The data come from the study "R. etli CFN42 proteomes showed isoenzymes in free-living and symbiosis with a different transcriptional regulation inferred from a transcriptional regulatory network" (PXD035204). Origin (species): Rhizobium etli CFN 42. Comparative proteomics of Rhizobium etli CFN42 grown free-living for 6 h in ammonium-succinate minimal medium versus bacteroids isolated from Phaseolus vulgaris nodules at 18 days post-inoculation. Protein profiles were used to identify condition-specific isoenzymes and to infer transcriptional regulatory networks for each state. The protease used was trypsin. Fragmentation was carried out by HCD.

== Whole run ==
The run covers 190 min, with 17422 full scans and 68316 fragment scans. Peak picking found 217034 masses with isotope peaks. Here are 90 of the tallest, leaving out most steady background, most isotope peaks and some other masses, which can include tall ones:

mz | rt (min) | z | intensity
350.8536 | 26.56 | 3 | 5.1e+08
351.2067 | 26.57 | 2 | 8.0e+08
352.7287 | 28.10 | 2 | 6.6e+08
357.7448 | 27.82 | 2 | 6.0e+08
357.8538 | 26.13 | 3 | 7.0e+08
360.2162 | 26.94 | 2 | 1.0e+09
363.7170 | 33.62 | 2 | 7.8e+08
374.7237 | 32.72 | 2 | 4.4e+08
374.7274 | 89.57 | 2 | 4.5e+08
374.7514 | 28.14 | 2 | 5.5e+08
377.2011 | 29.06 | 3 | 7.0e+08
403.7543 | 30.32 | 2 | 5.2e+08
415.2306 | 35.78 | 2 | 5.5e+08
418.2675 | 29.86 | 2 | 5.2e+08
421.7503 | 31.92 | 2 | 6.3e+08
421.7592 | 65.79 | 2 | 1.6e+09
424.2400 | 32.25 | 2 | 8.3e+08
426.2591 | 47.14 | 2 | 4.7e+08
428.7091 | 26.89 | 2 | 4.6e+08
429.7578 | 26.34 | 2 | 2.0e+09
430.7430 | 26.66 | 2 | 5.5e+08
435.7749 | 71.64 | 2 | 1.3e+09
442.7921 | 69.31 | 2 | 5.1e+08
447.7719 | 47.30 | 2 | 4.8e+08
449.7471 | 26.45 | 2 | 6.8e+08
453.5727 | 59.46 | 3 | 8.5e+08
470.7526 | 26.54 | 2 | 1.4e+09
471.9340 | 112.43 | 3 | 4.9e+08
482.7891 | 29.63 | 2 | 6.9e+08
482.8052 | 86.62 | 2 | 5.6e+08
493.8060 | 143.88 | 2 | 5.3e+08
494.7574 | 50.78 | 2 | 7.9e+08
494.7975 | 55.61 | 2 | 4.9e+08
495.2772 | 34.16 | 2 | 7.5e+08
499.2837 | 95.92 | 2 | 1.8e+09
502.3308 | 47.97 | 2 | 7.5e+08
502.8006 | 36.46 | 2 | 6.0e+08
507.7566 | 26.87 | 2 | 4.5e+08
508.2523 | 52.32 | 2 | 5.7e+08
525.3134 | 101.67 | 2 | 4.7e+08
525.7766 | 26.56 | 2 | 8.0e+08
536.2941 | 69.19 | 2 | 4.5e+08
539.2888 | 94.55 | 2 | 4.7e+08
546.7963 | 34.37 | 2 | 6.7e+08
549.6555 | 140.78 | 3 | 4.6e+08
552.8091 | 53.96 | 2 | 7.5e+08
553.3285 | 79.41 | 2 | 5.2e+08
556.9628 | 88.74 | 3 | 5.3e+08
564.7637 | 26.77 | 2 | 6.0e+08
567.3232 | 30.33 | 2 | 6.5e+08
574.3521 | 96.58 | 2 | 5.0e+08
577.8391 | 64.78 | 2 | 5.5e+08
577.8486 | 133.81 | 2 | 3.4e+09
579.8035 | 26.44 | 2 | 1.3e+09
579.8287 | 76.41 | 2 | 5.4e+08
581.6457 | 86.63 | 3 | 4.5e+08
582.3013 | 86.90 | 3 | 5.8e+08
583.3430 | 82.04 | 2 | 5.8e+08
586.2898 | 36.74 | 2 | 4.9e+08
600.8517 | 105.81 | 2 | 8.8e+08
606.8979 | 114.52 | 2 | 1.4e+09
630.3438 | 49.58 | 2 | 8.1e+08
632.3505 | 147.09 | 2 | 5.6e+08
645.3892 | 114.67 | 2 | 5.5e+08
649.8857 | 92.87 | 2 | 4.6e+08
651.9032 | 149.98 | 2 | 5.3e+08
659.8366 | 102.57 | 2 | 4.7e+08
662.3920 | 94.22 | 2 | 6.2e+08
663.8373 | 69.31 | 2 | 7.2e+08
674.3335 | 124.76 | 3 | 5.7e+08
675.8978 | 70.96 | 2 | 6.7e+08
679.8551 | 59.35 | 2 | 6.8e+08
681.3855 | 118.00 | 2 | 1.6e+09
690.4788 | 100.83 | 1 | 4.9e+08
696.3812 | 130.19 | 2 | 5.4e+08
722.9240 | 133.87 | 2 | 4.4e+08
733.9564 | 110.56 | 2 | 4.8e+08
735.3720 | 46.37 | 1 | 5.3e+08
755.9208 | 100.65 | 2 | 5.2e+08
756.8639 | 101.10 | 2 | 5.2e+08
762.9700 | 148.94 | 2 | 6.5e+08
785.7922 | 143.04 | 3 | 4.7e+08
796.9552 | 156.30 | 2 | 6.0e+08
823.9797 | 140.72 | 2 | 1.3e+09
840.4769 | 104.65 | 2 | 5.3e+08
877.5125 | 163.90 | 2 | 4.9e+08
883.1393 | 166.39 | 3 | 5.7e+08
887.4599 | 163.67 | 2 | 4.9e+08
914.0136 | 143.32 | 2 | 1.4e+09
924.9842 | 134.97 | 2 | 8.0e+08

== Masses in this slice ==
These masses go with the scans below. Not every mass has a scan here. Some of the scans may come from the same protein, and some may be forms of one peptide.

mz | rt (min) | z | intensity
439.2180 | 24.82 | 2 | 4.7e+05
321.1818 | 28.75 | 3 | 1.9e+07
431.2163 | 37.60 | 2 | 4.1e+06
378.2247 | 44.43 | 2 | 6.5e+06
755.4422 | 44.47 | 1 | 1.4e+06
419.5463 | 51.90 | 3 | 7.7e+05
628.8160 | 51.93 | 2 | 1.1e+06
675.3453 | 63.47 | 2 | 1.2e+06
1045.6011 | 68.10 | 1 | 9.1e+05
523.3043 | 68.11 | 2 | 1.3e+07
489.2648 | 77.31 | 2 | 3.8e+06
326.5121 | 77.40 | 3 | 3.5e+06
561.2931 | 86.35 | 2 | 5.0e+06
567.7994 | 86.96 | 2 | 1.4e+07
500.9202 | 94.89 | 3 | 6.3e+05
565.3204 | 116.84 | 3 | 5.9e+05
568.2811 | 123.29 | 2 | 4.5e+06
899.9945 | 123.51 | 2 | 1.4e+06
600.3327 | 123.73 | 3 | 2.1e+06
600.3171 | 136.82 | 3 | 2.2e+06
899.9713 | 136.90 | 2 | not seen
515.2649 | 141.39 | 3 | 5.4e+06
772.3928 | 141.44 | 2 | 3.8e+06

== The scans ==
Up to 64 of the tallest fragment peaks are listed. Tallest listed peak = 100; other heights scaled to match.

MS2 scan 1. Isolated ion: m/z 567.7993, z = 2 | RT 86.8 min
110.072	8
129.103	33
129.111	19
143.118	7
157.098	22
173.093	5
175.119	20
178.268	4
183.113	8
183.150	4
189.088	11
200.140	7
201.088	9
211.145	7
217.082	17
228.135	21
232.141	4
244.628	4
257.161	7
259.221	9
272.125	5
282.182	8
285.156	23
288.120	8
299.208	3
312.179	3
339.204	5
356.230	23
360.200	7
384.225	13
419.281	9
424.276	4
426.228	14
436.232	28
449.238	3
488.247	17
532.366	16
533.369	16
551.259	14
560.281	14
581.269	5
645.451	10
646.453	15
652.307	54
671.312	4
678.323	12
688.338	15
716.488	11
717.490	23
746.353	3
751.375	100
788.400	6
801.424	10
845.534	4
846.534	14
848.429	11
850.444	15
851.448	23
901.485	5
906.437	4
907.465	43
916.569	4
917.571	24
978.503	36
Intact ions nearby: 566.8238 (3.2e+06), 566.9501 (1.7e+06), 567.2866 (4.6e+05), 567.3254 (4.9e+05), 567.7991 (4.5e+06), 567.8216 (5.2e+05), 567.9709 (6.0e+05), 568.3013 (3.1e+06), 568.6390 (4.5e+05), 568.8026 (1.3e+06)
Proposed peptide: GVAGVVTDGGFR
Confidence in the match: near certain, 99%
Peaks accounted for: y1 = 175.12 | y4 = 436.23 | y5 = 551.26 | y6 = 652.31 | y7 = 751.38 | y8 = 850.44 | y9 = 907.47 | y10 = 978.50 | b2 = 157.10 | b3 = 228.14 | b4 = 285.16 | b5 = 384.23 | a2 = 129.10 | a3 = 200.14 | a4 = 257.16 | a5 = 356.23 | internal TD-CO = 189.09 | internal TD = 217.08

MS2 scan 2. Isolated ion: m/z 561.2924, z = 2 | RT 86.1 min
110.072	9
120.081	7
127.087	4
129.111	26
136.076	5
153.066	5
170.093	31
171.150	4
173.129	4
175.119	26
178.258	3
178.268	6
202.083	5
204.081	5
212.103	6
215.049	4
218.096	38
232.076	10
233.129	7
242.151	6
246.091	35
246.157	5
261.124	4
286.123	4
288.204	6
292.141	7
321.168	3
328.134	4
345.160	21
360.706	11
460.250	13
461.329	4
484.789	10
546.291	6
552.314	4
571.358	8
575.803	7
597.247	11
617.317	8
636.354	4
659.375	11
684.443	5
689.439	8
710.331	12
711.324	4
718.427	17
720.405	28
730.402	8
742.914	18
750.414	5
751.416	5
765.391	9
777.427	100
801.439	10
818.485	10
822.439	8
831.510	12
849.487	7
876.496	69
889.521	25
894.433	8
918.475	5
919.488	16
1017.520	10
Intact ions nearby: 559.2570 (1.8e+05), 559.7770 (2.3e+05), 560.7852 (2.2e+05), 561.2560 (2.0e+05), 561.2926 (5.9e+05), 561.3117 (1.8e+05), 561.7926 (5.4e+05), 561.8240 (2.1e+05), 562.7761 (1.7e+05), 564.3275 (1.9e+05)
Proposed peptide: NMVGPAYTLR
Confidence in the match: near certain, 99%
Peaks accounted for: y1 = 175.12 | y2 = 288.20 | y4 = 552.31 | y6 = 720.41 | y6++ = 360.71 | y7 = 777.43 | y8 = 876.50 | b2 = 246.09 | b3 = 345.16 | b3-NH3 = 328.13 | a2 = 218.10 | internal PAYTL = 546.29 | immonium Y = 136.08

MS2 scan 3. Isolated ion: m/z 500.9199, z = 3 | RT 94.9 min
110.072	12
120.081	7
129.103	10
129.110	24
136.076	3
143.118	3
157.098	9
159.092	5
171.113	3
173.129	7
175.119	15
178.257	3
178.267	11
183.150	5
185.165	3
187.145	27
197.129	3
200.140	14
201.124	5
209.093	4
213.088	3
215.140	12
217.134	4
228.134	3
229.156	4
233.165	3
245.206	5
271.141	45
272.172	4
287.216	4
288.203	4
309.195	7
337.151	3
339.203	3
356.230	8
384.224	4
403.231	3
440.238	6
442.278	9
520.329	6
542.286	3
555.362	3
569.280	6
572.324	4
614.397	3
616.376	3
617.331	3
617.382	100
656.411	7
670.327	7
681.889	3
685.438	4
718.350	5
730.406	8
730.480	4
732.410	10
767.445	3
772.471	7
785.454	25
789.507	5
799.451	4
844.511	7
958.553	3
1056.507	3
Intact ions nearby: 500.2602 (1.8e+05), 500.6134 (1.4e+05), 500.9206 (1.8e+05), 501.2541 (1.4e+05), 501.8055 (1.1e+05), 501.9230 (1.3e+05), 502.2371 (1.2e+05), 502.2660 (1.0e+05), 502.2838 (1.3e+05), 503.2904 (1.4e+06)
Proposed peptide: PFSISGELTEAGHR
Confidence in the match: likely, 70%
Peaks accounted for: y1 = 175.12 | y4 = 440.24 | y5 = 569.28 | y6 = 670.33 | y10 = 1056.51 | b7 = 718.35 | a2 = 217.13 | immonium H = 110.07 | immonium F = 120.08

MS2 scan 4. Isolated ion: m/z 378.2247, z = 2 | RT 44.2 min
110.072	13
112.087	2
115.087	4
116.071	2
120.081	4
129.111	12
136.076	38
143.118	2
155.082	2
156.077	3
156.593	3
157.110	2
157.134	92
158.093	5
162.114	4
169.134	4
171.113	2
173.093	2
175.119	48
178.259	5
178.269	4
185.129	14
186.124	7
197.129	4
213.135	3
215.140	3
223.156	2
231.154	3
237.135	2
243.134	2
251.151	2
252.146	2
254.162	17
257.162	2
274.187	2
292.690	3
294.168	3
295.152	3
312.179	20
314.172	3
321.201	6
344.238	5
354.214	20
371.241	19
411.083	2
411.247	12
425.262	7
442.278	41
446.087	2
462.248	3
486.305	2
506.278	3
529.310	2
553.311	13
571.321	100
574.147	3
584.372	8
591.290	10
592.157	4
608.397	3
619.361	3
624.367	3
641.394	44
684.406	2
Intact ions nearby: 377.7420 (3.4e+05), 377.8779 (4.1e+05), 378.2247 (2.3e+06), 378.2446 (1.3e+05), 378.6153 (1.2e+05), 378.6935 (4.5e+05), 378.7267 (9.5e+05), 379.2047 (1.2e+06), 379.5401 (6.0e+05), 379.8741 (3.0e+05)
Proposed peptide: AIEAPVR
Confidence in the match: near certain, 99%
Peaks accounted for: y1 = 175.12 | y2 = 274.19 | y3 = 371.24 | y4 = 442.28 | y5 = 571.32 | y6 = 684.41 | b2 = 185.13 | b3 = 314.17 | y1-H2O = 157.11 | y1-NH3 = 158.09 | y2-NH3 = 257.16 | y3-NH3 = 354.21 | y5-H2O = 553.31 | a2 = 157.13 | internal PV-CO = 169.13 | internal PV = 197.13 | internal IE-CO = 215.14 | internal IE = 243.13 | immonium R-NH3 = 112.09

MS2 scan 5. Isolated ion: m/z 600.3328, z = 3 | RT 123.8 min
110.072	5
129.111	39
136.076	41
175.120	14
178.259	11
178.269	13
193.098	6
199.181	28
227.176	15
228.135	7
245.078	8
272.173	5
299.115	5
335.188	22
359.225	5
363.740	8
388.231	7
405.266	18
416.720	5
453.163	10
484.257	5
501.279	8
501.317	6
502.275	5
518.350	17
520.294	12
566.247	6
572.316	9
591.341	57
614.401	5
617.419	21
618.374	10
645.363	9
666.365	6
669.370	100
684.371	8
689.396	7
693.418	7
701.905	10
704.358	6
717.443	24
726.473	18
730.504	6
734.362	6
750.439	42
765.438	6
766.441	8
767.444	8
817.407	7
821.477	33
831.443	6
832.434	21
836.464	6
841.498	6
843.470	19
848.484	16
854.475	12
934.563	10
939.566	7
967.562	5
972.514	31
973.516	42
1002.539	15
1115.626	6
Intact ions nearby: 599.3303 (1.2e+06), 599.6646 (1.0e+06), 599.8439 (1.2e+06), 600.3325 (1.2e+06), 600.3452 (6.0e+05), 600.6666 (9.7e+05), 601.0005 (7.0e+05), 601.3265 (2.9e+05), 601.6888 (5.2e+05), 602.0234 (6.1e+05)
Proposed peptide: VQAGQSIIGLYPATQPR
Confidence in the match: near certain, 99%
Peaks accounted for: y1 = 175.12 | y2 = 272.17 | y4 = 501.28 | y5 = 572.32 | y6 = 669.37 | y6++ = 335.19 | y7 = 832.43 | y7++ = 416.72 | y9 = 1002.54 | y10 = 1115.63 | b2 = 228.14 | b5 = 484.26 | b7 = 684.37 | b9 = 854.48 | b10 = 967.56 | b7-H2O = 666.37 | b9-H2O = 836.46 | a10 = 939.57 | immonium Y = 136.08

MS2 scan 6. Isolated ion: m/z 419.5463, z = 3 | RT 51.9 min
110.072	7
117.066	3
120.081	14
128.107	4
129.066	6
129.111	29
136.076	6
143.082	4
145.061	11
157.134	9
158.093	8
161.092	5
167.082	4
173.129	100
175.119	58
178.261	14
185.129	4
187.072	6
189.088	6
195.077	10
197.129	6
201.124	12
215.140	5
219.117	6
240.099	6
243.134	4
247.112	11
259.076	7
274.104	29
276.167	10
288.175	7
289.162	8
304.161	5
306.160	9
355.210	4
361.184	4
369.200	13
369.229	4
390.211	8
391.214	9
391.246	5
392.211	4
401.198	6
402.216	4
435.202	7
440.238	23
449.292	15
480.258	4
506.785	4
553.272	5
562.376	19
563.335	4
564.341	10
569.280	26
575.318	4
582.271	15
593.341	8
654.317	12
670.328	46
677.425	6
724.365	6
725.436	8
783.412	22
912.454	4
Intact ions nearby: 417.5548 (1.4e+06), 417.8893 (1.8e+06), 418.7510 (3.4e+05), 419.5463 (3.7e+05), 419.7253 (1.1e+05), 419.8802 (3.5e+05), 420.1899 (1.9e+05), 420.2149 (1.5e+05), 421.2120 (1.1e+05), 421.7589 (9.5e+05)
Proposed peptide: SISGELTEAGHR
Confidence in the match: near certain, 99%
Peaks accounted for: y1 = 175.12 | y3 = 369.20 | y4 = 440.24 | y5 = 569.28 | y6 = 670.33 | y7 = 783.41 | y7++ = 392.21 | y8 = 912.45 | b2 = 201.12 | y1-NH3 = 158.09 | a2 = 173.13 | internal SG-CO = 117.07 | internal AG = 129.07 | internal SG = 145.06 | internal GE = 187.07 | internal LT-H2O = 197.13 | internal LT = 215.14 | internal EL = 243.13 | internal SGE = 274.10 | immonium H = 110.07

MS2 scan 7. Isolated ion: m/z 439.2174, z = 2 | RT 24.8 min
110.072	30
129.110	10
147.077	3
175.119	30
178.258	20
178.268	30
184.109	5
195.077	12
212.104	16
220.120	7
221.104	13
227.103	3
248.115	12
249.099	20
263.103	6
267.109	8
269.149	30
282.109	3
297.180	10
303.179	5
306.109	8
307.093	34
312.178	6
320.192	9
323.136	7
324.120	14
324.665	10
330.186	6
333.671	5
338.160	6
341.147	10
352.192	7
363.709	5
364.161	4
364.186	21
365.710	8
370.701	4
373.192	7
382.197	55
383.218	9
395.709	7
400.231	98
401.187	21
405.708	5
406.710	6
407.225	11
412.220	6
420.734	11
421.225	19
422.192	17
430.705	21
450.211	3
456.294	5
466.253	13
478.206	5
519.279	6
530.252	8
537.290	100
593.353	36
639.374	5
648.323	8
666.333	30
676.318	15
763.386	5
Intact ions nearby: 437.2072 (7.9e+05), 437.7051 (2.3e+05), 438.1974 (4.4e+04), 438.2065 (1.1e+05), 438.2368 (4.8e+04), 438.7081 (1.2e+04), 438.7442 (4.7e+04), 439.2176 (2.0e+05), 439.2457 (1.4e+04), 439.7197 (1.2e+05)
Proposed peptide: NPEHPQR
Confidence in the match: near certain, 99%
Peaks accounted for: y1 = 175.12 | y2 = 303.18 | y3 = 400.23 | y4 = 537.29 | y4++ = 269.15 | y5 = 666.33 | y5++ = 333.67 | y6 = 763.39 | y6++ = 382.20 | b2 = 212.10 | b3 = 341.15 | b4 = 478.21 | y4-H2O = 519.28 | y5-H2O = 648.32 | y5-H2O++ = 324.67 | y6-H2O++ = 373.19 | b2-NH3 = 195.08 | b3-H2O = 323.14 | b3-NH3 = 324.12 | a2 = 184.11 | a4 = 450.21 | prec-NH3++ = 430.71 | internal PE = 227.10 | internal EH-H2O = 249.10 | internal EH = 267.11 | internal PEH = 364.16 | immonium H = 110.07

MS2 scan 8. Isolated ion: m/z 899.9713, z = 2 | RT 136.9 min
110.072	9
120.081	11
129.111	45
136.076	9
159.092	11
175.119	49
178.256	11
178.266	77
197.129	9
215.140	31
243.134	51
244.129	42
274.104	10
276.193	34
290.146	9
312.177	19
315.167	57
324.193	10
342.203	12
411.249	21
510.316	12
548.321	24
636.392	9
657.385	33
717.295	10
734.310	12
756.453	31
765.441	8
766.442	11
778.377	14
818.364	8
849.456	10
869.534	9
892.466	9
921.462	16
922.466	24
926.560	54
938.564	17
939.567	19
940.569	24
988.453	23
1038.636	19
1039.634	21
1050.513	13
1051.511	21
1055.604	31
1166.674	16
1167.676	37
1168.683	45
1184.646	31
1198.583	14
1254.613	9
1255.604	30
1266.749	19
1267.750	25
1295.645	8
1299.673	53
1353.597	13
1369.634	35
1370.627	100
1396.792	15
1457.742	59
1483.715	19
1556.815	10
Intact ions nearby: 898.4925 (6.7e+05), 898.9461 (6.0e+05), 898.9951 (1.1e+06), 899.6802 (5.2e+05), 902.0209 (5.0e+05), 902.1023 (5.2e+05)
Proposed peptide: ELVSADEEGLVFVVHR
Confidence in the match: near certain, 99%
Peaks accounted for: y1 = 175.12 | y2 = 312.18 | y3 = 411.25 | y4 = 510.32 | y5 = 657.39 | y6 = 756.45 | y7 = 869.53 | y8 = 926.56 | y9 = 1055.60 | y10 = 1184.65 | y11 = 1299.67 | y13 = 1457.74 | y14 = 1556.82 | b2 = 243.13 | b3 = 342.20 | b3-H2O = 324.19 | a2 = 215.14 | internal SAD = 274.10 | immonium H = 110.07 | immonium F = 120.08

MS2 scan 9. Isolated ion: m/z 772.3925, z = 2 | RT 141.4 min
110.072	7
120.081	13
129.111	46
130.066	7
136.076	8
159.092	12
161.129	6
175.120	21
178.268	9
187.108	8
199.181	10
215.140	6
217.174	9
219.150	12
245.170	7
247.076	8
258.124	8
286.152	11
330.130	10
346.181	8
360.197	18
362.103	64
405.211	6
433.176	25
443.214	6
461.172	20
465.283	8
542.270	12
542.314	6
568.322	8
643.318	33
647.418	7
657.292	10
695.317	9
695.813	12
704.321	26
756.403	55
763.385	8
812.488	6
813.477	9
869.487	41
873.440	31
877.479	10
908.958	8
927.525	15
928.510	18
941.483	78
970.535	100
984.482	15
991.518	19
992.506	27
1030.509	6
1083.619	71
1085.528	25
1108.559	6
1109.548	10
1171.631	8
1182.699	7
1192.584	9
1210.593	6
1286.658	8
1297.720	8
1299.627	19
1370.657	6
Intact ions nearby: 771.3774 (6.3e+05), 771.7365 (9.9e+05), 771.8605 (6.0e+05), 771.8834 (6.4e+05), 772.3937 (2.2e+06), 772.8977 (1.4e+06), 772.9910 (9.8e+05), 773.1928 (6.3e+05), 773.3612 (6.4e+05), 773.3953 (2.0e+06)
Proposed peptide: MDDVLTILTHTER
Confidence in the match: near certain, 99%
Peaks accounted for: y1 = 175.12 | y3 = 405.21 | y4 = 542.27 | y5 = 643.32 | y6 = 756.40 | y7 = 869.49 | y8 = 970.54 | y9 = 1083.62 | y9++ = 542.31 | y10 = 1182.70 | y11 = 1297.72 | b2 = 247.08 | b3 = 362.10 | b4 = 461.17 | y2-H2O = 286.15 | b6-H2O = 657.29 | a4 = 433.18 | prec-H2O++ = 763.39 | internal LT = 215.14 | internal DDV = 330.13 | internal DDVL = 443.21 | internal ILTH = 465.28 | immonium H = 110.07

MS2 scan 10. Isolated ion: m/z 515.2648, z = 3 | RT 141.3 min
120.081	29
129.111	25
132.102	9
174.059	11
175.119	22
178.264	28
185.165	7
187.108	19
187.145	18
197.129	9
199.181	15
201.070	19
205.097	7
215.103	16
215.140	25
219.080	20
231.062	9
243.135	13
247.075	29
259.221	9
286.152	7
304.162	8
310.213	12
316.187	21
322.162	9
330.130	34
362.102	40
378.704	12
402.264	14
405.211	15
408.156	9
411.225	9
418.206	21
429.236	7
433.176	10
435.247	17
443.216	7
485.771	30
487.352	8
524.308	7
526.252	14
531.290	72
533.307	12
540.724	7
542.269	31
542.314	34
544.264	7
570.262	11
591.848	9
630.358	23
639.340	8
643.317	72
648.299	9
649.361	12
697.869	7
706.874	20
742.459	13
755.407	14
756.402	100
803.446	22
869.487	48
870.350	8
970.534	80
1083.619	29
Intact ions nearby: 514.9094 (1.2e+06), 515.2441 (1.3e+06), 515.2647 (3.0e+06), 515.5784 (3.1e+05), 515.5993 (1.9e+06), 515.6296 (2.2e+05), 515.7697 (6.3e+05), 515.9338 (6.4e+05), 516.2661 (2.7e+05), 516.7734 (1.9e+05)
Same neutral mass as scan 9, in a different charge state and at about the same time. Recurring here: scan 9's y3, y4, y5, y6, y7, y8, y9 and y9++.
Proposed peptide: MDDVLTILTHTER
Confidence in the match: near certain, 99%
Peaks accounted for: y1 = 175.12 | y2 = 304.16 | y3 = 405.21 | y4 = 542.27 | y5 = 643.32 | y5++ = 322.16 | y6 = 756.40 | y6++ = 378.70 | y7 = 869.49 | y7++ = 435.25 | y8 = 970.53 | y8++ = 485.77 | y9 = 1083.62 | y9++ = 542.31 | y10++ = 591.85 | y11++ = 649.36 | y12++ = 706.87 | b2 = 247.08 | b3 = 362.10 | y2-H2O = 286.15 | y9-H2O++ = 533.31 | y12-H2O++ = 697.87 | a2 = 219.08 | internal DV-CO = 187.11 | internal LT-CO = 187.15 | internal LT-H2O = 197.13 | internal DV = 215.10 | internal LT = 215.14 | internal DD = 231.06 | internal DDV = 330.13 | internal DVLT = 429.24 | internal DDVL = 443.22

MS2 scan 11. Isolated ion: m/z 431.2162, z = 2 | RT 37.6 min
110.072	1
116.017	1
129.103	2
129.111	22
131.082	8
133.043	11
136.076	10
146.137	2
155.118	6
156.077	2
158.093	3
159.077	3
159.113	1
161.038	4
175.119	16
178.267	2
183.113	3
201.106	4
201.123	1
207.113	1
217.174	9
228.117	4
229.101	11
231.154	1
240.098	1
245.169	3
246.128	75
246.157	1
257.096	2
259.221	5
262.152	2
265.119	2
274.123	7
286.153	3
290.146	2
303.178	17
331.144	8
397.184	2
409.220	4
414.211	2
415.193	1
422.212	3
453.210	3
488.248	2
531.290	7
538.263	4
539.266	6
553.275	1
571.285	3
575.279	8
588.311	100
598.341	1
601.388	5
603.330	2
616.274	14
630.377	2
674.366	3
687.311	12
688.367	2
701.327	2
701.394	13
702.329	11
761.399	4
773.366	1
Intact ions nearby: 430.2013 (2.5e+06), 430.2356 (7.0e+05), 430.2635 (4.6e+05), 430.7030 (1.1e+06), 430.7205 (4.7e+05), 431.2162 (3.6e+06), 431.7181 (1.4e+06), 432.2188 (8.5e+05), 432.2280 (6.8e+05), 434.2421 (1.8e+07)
Proposed peptide: C[Carbamidomethyl]LGVEQR
Confidence in the match: near certain, 99%
Peaks accounted for: y1 = 175.12 | y2 = 303.18 | y4 = 531.29 | y5 = 588.31 | y6 = 701.39 | b2 = 274.12 | b3 = 331.14 | b6 = 687.31 | y1-NH3 = 158.09 | y2-NH3 = 286.15 | y3-H2O = 414.21 | y3-NH3 = 415.19 | y5-NH3 = 571.29 | a1 = 133.04 | a2 = 246.13 | prec-H2O++ = 422.21

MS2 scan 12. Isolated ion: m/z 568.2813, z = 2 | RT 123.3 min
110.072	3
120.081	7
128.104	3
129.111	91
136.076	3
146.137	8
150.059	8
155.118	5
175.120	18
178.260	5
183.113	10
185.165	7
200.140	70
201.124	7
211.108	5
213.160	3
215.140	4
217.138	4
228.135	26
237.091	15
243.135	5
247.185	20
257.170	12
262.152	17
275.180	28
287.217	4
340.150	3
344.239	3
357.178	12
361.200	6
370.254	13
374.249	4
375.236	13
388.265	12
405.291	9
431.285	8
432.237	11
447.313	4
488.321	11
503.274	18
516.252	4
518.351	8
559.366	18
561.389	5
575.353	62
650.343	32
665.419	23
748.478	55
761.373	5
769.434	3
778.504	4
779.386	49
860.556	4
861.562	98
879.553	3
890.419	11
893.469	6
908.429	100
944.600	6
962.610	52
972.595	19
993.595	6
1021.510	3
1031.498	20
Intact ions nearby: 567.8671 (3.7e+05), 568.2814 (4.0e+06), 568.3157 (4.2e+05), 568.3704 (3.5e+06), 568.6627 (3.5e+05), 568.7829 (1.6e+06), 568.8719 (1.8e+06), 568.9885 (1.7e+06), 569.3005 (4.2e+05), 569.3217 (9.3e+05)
Proposed peptide: NLEEFAAWR
Confidence in the match: near certain, 99%
Peaks accounted for: y1 = 175.12 | y2 = 361.20 | y3 = 432.24 | y4 = 503.27 | y5 = 650.34 | y6 = 779.39 | y7 = 908.43 | y8 = 1021.51 | b2 = 228.14 | b3 = 357.18 | y6-H2O = 761.37 | y7-H2O = 890.42 | b2-NH3 = 211.11 | b3-NH3 = 340.15 | a2 = 200.14 | immonium F = 120.08

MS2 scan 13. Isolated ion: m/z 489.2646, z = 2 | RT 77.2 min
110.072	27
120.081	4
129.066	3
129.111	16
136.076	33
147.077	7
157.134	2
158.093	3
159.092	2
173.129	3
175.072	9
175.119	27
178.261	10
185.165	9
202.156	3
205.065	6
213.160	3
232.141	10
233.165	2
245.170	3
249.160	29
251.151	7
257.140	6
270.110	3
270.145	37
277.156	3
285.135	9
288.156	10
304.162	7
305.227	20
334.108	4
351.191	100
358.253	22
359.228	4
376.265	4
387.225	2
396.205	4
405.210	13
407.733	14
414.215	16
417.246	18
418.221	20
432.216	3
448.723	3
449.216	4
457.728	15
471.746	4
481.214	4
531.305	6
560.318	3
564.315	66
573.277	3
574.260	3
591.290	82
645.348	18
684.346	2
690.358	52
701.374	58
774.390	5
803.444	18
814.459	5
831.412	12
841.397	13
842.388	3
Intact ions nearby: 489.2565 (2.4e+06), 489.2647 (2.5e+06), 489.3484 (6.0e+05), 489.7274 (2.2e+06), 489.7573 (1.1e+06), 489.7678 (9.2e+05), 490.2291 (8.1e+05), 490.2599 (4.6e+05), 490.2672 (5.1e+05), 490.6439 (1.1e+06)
Proposed peptide: YLHFLER
Confidence in the match: near certain, 99%
Peaks accounted for: y1 = 175.12 | y2 = 304.16 | y3 = 417.25 | y4 = 564.32 | y5 = 701.37 | y5++ = 351.19 | y6 = 814.46 | y6++ = 407.73 | b2 = 277.16 | b3 = 414.22 | y1-NH3 = 158.09 | y5-NH3 = 684.35 | b3-H2O = 396.21 | a2 = 249.16 | internal LH = 251.15 | internal HF-CO = 257.14 | internal HF = 285.14 | immonium H = 110.07 | immonium F = 120.08 | immonium Y = 136.08
Probable co-eluting peptide: SSLVWTER/2 at m/z 489.26, with b2 = 175.07 | b3 = 288.16 | b4 = 387.23 | y3 = 405.21 | y4 = 591.29 | y5 = 690.36 | y6 = 803.44

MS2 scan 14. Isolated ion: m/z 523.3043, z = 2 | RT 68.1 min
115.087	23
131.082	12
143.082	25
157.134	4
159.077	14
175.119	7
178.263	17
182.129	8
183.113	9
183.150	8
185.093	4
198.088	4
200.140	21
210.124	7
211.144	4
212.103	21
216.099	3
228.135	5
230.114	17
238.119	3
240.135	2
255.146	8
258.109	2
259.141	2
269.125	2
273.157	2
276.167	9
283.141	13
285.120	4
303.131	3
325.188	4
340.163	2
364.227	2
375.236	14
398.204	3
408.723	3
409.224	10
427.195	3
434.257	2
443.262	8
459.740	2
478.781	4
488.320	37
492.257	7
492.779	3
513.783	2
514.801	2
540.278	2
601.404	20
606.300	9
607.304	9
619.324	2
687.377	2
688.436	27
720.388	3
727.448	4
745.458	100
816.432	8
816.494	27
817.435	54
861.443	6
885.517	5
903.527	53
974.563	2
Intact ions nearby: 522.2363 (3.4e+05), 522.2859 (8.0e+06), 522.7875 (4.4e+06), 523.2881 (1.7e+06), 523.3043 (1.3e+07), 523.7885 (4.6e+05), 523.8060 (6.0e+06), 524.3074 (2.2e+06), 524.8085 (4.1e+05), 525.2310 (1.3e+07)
Proposed peptide: AASAGSILVTR
Confidence in the match: near certain, 99%
Peaks accounted for: y1 = 175.12 | y2 = 276.17 | y3 = 375.24 | y4 = 488.32 | y5 = 601.40 | y6 = 688.44 | y7 = 745.46 | y8 = 816.49 | y9 = 903.53 | y10 = 974.56 | b2 = 143.08 | b3 = 230.11 | y2-NH3 = 259.14 | y7-H2O = 727.45 | y7-H2O++ = 364.23 | y9-H2O = 885.52 | y9-H2O++ = 443.26 | y10-H2O++ = 478.78 | b3-H2O = 212.10 | b4-H2O = 283.14 | b5-H2O = 340.16 | b6-H2O = 427.20 | b7-H2O = 540.28 | a2 = 115.09 | internal AS-CO = 131.08 | internal AS = 159.08 | internal SAG-H2O = 198.09 | internal SAG = 216.10 | internal SAGS = 303.13
Probable co-eluting peptide: QVPINPYGR/2 at m/z 522.29, with b2 = 228.14 | b3 = 325.19 | y4 = 492.26 | y5 = 606.30 | y7 = 816.43

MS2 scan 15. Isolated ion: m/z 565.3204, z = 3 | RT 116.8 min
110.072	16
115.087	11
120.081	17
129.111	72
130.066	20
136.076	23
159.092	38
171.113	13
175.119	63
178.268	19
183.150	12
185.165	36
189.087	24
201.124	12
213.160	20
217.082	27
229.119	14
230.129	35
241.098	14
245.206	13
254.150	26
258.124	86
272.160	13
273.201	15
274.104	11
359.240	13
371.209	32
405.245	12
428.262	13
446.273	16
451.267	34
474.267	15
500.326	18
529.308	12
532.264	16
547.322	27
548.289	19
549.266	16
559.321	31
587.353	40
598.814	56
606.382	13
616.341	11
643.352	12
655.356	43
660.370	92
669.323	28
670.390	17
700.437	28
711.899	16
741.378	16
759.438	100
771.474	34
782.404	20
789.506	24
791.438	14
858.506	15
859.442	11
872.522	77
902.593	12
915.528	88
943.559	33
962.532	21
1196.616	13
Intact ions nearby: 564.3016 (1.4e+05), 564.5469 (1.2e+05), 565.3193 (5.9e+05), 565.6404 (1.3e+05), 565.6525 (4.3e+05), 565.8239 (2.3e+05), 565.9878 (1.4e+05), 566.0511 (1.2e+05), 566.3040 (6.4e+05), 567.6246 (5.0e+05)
Proposed peptide: LGTLITEAIIHHYGR
Confidence in the match: near certain, 99%
Peaks accounted for: y1 = 175.12 | y4 = 532.26 | y5 = 669.32 | y6 = 782.40 | y9++ = 548.29 | y10 = 1196.62 | y10++ = 598.81 | y11++ = 655.36 | y12++ = 711.90 | b2 = 171.11 | b3 = 272.16 | y4-NH3++ = 258.12 | b3-H2O = 254.15 | prec-H2O+++ = 559.32 | immonium H = 110.07 | immonium Y = 136.08

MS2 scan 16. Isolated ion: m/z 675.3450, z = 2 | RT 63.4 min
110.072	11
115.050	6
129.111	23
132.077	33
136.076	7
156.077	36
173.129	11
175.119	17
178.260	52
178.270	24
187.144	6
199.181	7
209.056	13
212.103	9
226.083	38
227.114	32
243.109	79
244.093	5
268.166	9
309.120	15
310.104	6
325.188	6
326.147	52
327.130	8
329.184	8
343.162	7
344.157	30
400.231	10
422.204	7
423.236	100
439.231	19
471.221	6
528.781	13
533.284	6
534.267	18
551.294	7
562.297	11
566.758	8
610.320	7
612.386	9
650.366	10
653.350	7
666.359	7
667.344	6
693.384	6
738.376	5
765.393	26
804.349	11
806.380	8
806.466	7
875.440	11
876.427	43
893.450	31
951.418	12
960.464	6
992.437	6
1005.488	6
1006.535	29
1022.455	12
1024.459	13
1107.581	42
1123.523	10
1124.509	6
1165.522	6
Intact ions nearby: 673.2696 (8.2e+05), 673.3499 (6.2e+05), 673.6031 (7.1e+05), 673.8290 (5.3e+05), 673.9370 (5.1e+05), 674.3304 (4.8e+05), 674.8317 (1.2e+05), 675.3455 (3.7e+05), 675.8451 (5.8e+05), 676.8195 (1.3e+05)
Proposed peptide: NQTIQDVQPVAH
Confidence in the match: near certain, 99%
Peaks accounted for: y1 = 156.08 | y2 = 227.11 | y4 = 423.24 | y5 = 551.29 | y6 = 650.37 | y7 = 765.39 | y8 = 893.45 | y9 = 1006.54 | y10 = 1107.58 | b2 = 243.11 | b3 = 344.16 | y5-NH3 = 534.27 | y8-H2O = 875.44 | y8-NH3 = 876.43 | b2-NH3 = 226.08 | b3-H2O = 326.15 | b3-NH3 = 327.13 | b4-H2O = 439.23 | internal QD = 244.09 | internal PVA = 268.17 | internal VQP = 325.19 | internal QDV = 343.16 | internal QDVQ = 471.22 | immonium H = 110.07

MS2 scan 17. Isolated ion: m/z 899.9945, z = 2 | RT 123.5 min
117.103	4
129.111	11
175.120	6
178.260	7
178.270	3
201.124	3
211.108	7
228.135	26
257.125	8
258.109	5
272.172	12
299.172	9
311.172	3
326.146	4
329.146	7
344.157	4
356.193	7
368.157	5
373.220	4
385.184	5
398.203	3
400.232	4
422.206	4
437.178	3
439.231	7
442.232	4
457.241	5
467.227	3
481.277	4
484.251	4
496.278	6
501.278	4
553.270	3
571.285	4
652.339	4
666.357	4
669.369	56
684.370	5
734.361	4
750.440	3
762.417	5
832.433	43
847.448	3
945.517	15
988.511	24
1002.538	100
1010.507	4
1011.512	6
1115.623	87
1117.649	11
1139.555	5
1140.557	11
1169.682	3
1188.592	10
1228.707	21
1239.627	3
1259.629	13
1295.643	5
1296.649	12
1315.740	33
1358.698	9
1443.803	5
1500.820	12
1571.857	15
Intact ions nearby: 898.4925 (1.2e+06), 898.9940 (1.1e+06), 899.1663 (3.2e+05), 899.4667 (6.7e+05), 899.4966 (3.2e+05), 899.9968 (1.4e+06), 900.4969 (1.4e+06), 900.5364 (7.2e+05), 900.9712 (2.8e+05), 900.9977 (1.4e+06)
Same neutral mass as scan 5, at another charge and at about the same time. The peaks in common include that scan's b7, y1, y2, y4, y6, y7, y9 and y10.
Proposed peptide: VQAGQSIIGLYPATQPR
Confidence in the match: near certain, 99%
Peaks accounted for: y1 = 175.12 | y2 = 272.17 | y3 = 400.23 | y4 = 501.28 | y6 = 669.37 | y7 = 832.43 | y8 = 945.52 | y9 = 1002.54 | y10 = 1115.62 | y11 = 1228.71 | y12 = 1315.74 | y13 = 1443.80 | y14 = 1500.82 | y15 = 1571.86 | b2 = 228.14 | b3 = 299.17 | b4 = 356.19 | b5 = 484.25 | b6 = 571.29 | b7 = 684.37 | y6-NH3 = 652.34 | b2-NH3 = 211.11 | b5-NH3 = 467.23 | b6-H2O = 553.27 | b7-H2O = 666.36 | internal SI = 201.12 | internal QAG = 257.13 | internal AGQS = 344.16 | internal QAGQ = 385.18 | internal PATQ = 398.20

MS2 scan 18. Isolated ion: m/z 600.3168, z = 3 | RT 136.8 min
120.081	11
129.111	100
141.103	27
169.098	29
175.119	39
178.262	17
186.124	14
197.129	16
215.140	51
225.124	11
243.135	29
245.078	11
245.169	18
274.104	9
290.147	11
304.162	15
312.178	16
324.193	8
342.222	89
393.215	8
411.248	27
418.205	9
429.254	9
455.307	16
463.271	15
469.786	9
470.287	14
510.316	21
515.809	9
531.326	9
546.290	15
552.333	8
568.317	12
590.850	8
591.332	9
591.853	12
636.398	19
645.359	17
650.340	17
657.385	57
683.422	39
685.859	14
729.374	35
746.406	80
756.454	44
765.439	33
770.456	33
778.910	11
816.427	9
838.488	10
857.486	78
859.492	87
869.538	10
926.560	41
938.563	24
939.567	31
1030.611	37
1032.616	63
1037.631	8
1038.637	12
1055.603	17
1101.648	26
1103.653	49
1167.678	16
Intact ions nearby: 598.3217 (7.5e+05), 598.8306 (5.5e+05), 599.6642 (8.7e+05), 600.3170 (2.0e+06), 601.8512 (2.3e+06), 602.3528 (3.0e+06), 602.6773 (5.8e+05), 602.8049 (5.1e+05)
The same neutral mass as scan 8, at another charge and at about the same time. Shared peaks include that scan's y2, y3, y4, y5, y6, y7, y8 and y9.
Proposed peptide: ELVSADEEGLVFVVHR
Confidence in the match: near certain, 99%
Peaks accounted for: y1 = 175.12 | y2 = 312.18 | y3 = 411.25 | y4 = 510.32 | y5 = 657.39 | y6 = 756.45 | y7 = 869.54 | y8 = 926.56 | y9 = 1055.60 | y11++ = 650.34 | y12++ = 685.86 | y13++ = 729.37 | y14++ = 778.91 | b2 = 243.14 | b2-H2O = 225.12 | b3-H2O = 324.19 | a2 = 215.14 | internal SAD = 274.10 | immonium F = 120.08

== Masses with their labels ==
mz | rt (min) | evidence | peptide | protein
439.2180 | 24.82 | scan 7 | NPEHPQR | Hypothetical conserved protein (Q2K191)
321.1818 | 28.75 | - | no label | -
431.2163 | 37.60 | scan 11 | C[Carbamidomethyl]LGVEQR | Probable 4-hydroxybenzoyl-CoA thioesterase protein (Q2K4L3)
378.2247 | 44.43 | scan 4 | AIEAPVR | groEL2
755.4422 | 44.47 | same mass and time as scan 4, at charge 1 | AIEAPVR | groEL2
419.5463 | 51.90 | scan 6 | SISGELTEAGHR | Probable 4-hydroxybenzoyl-CoA thioesterase protein (Q2K4L3)
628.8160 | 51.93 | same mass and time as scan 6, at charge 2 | SISGELTEAGHR | Probable 4-hydroxybenzoyl-CoA thioesterase protein (Q2K4L3)
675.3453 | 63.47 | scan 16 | NQTIQDVQPVAH | Hypothetical conserved protein (Q2K191)
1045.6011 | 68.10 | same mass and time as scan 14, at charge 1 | AASAGSILVTR | Hypothetical conserved protein (Q2K191)
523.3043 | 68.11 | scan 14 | AASAGSILVTR | Hypothetical conserved protein (Q2K191)
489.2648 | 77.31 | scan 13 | YLHFLER | Probable 4-hydroxybenzoyl-CoA thioesterase protein (Q2K4L3)
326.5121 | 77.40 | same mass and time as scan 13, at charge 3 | YLHFLER | Probable 4-hydroxybenzoyl-CoA thioesterase protein (Q2K4L3)
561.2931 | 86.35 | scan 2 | NMVGPAYTLR | Hypothetical conserved protein (Q2K191)
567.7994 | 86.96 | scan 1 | GVAGVVTDGGFR | Hypothetical conserved protein (Q2K191)
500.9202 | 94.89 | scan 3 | PFSISGELTEAGHR (uncertain) | Probable 4-hydroxybenzoyl-CoA thioesterase protein (Q2K4L3), if the peptide is right
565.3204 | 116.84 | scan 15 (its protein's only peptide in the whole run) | LGTLITEAIIHHYGR | Hypothetical conserved protein (Q2JZ50) (rests on one peptide)
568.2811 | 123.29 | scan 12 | NLEEFAAWR | Hypothetical conserved protein (Q2K191)
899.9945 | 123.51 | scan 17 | VQAGQSIIGLYPATQPR | Hypothetical conserved protein (Q2K191)
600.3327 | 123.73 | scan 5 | VQAGQSIIGLYPATQPR | Hypothetical conserved protein (Q2K191)
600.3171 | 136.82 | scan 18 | ELVSADEEGLVFVVHR | Probable 4-hydroxybenzoyl-CoA thioesterase protein (Q2K4L3)
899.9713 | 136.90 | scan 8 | ELVSADEEGLVFVVHR | Probable 4-hydroxybenzoyl-CoA thioesterase protein (Q2K4L3)
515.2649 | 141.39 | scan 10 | MDDVLTILTHTER | Probable 4-hydroxybenzoyl-CoA thioesterase protein (Q2K4L3)
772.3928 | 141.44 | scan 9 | MDDVLTILTHTER | Probable 4-hydroxybenzoyl-CoA thioesterase protein (Q2K4L3)

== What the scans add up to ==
- Scans 1, 2, 5, 7, 12, 14, 16 and 17: 7 peptides of Hypothetical conserved protein (RHE_PC00045, Q2K191). These scans cover residues 31-42, 46-55, 71-77, 99-109, 114-125 and 209-234 of its 239 residues.
- Scans 6, 8, 9, 10, 11, 13 and 18: 5 peptides of Probable 4-hydroxybenzoyl-CoA thioesterase protein (RHE_CH03467, Q2K4L3). These scans cover residues 7-18, 39-45, 53-75 and 86-98 of its 151 residues. Scan 3 may belong here too.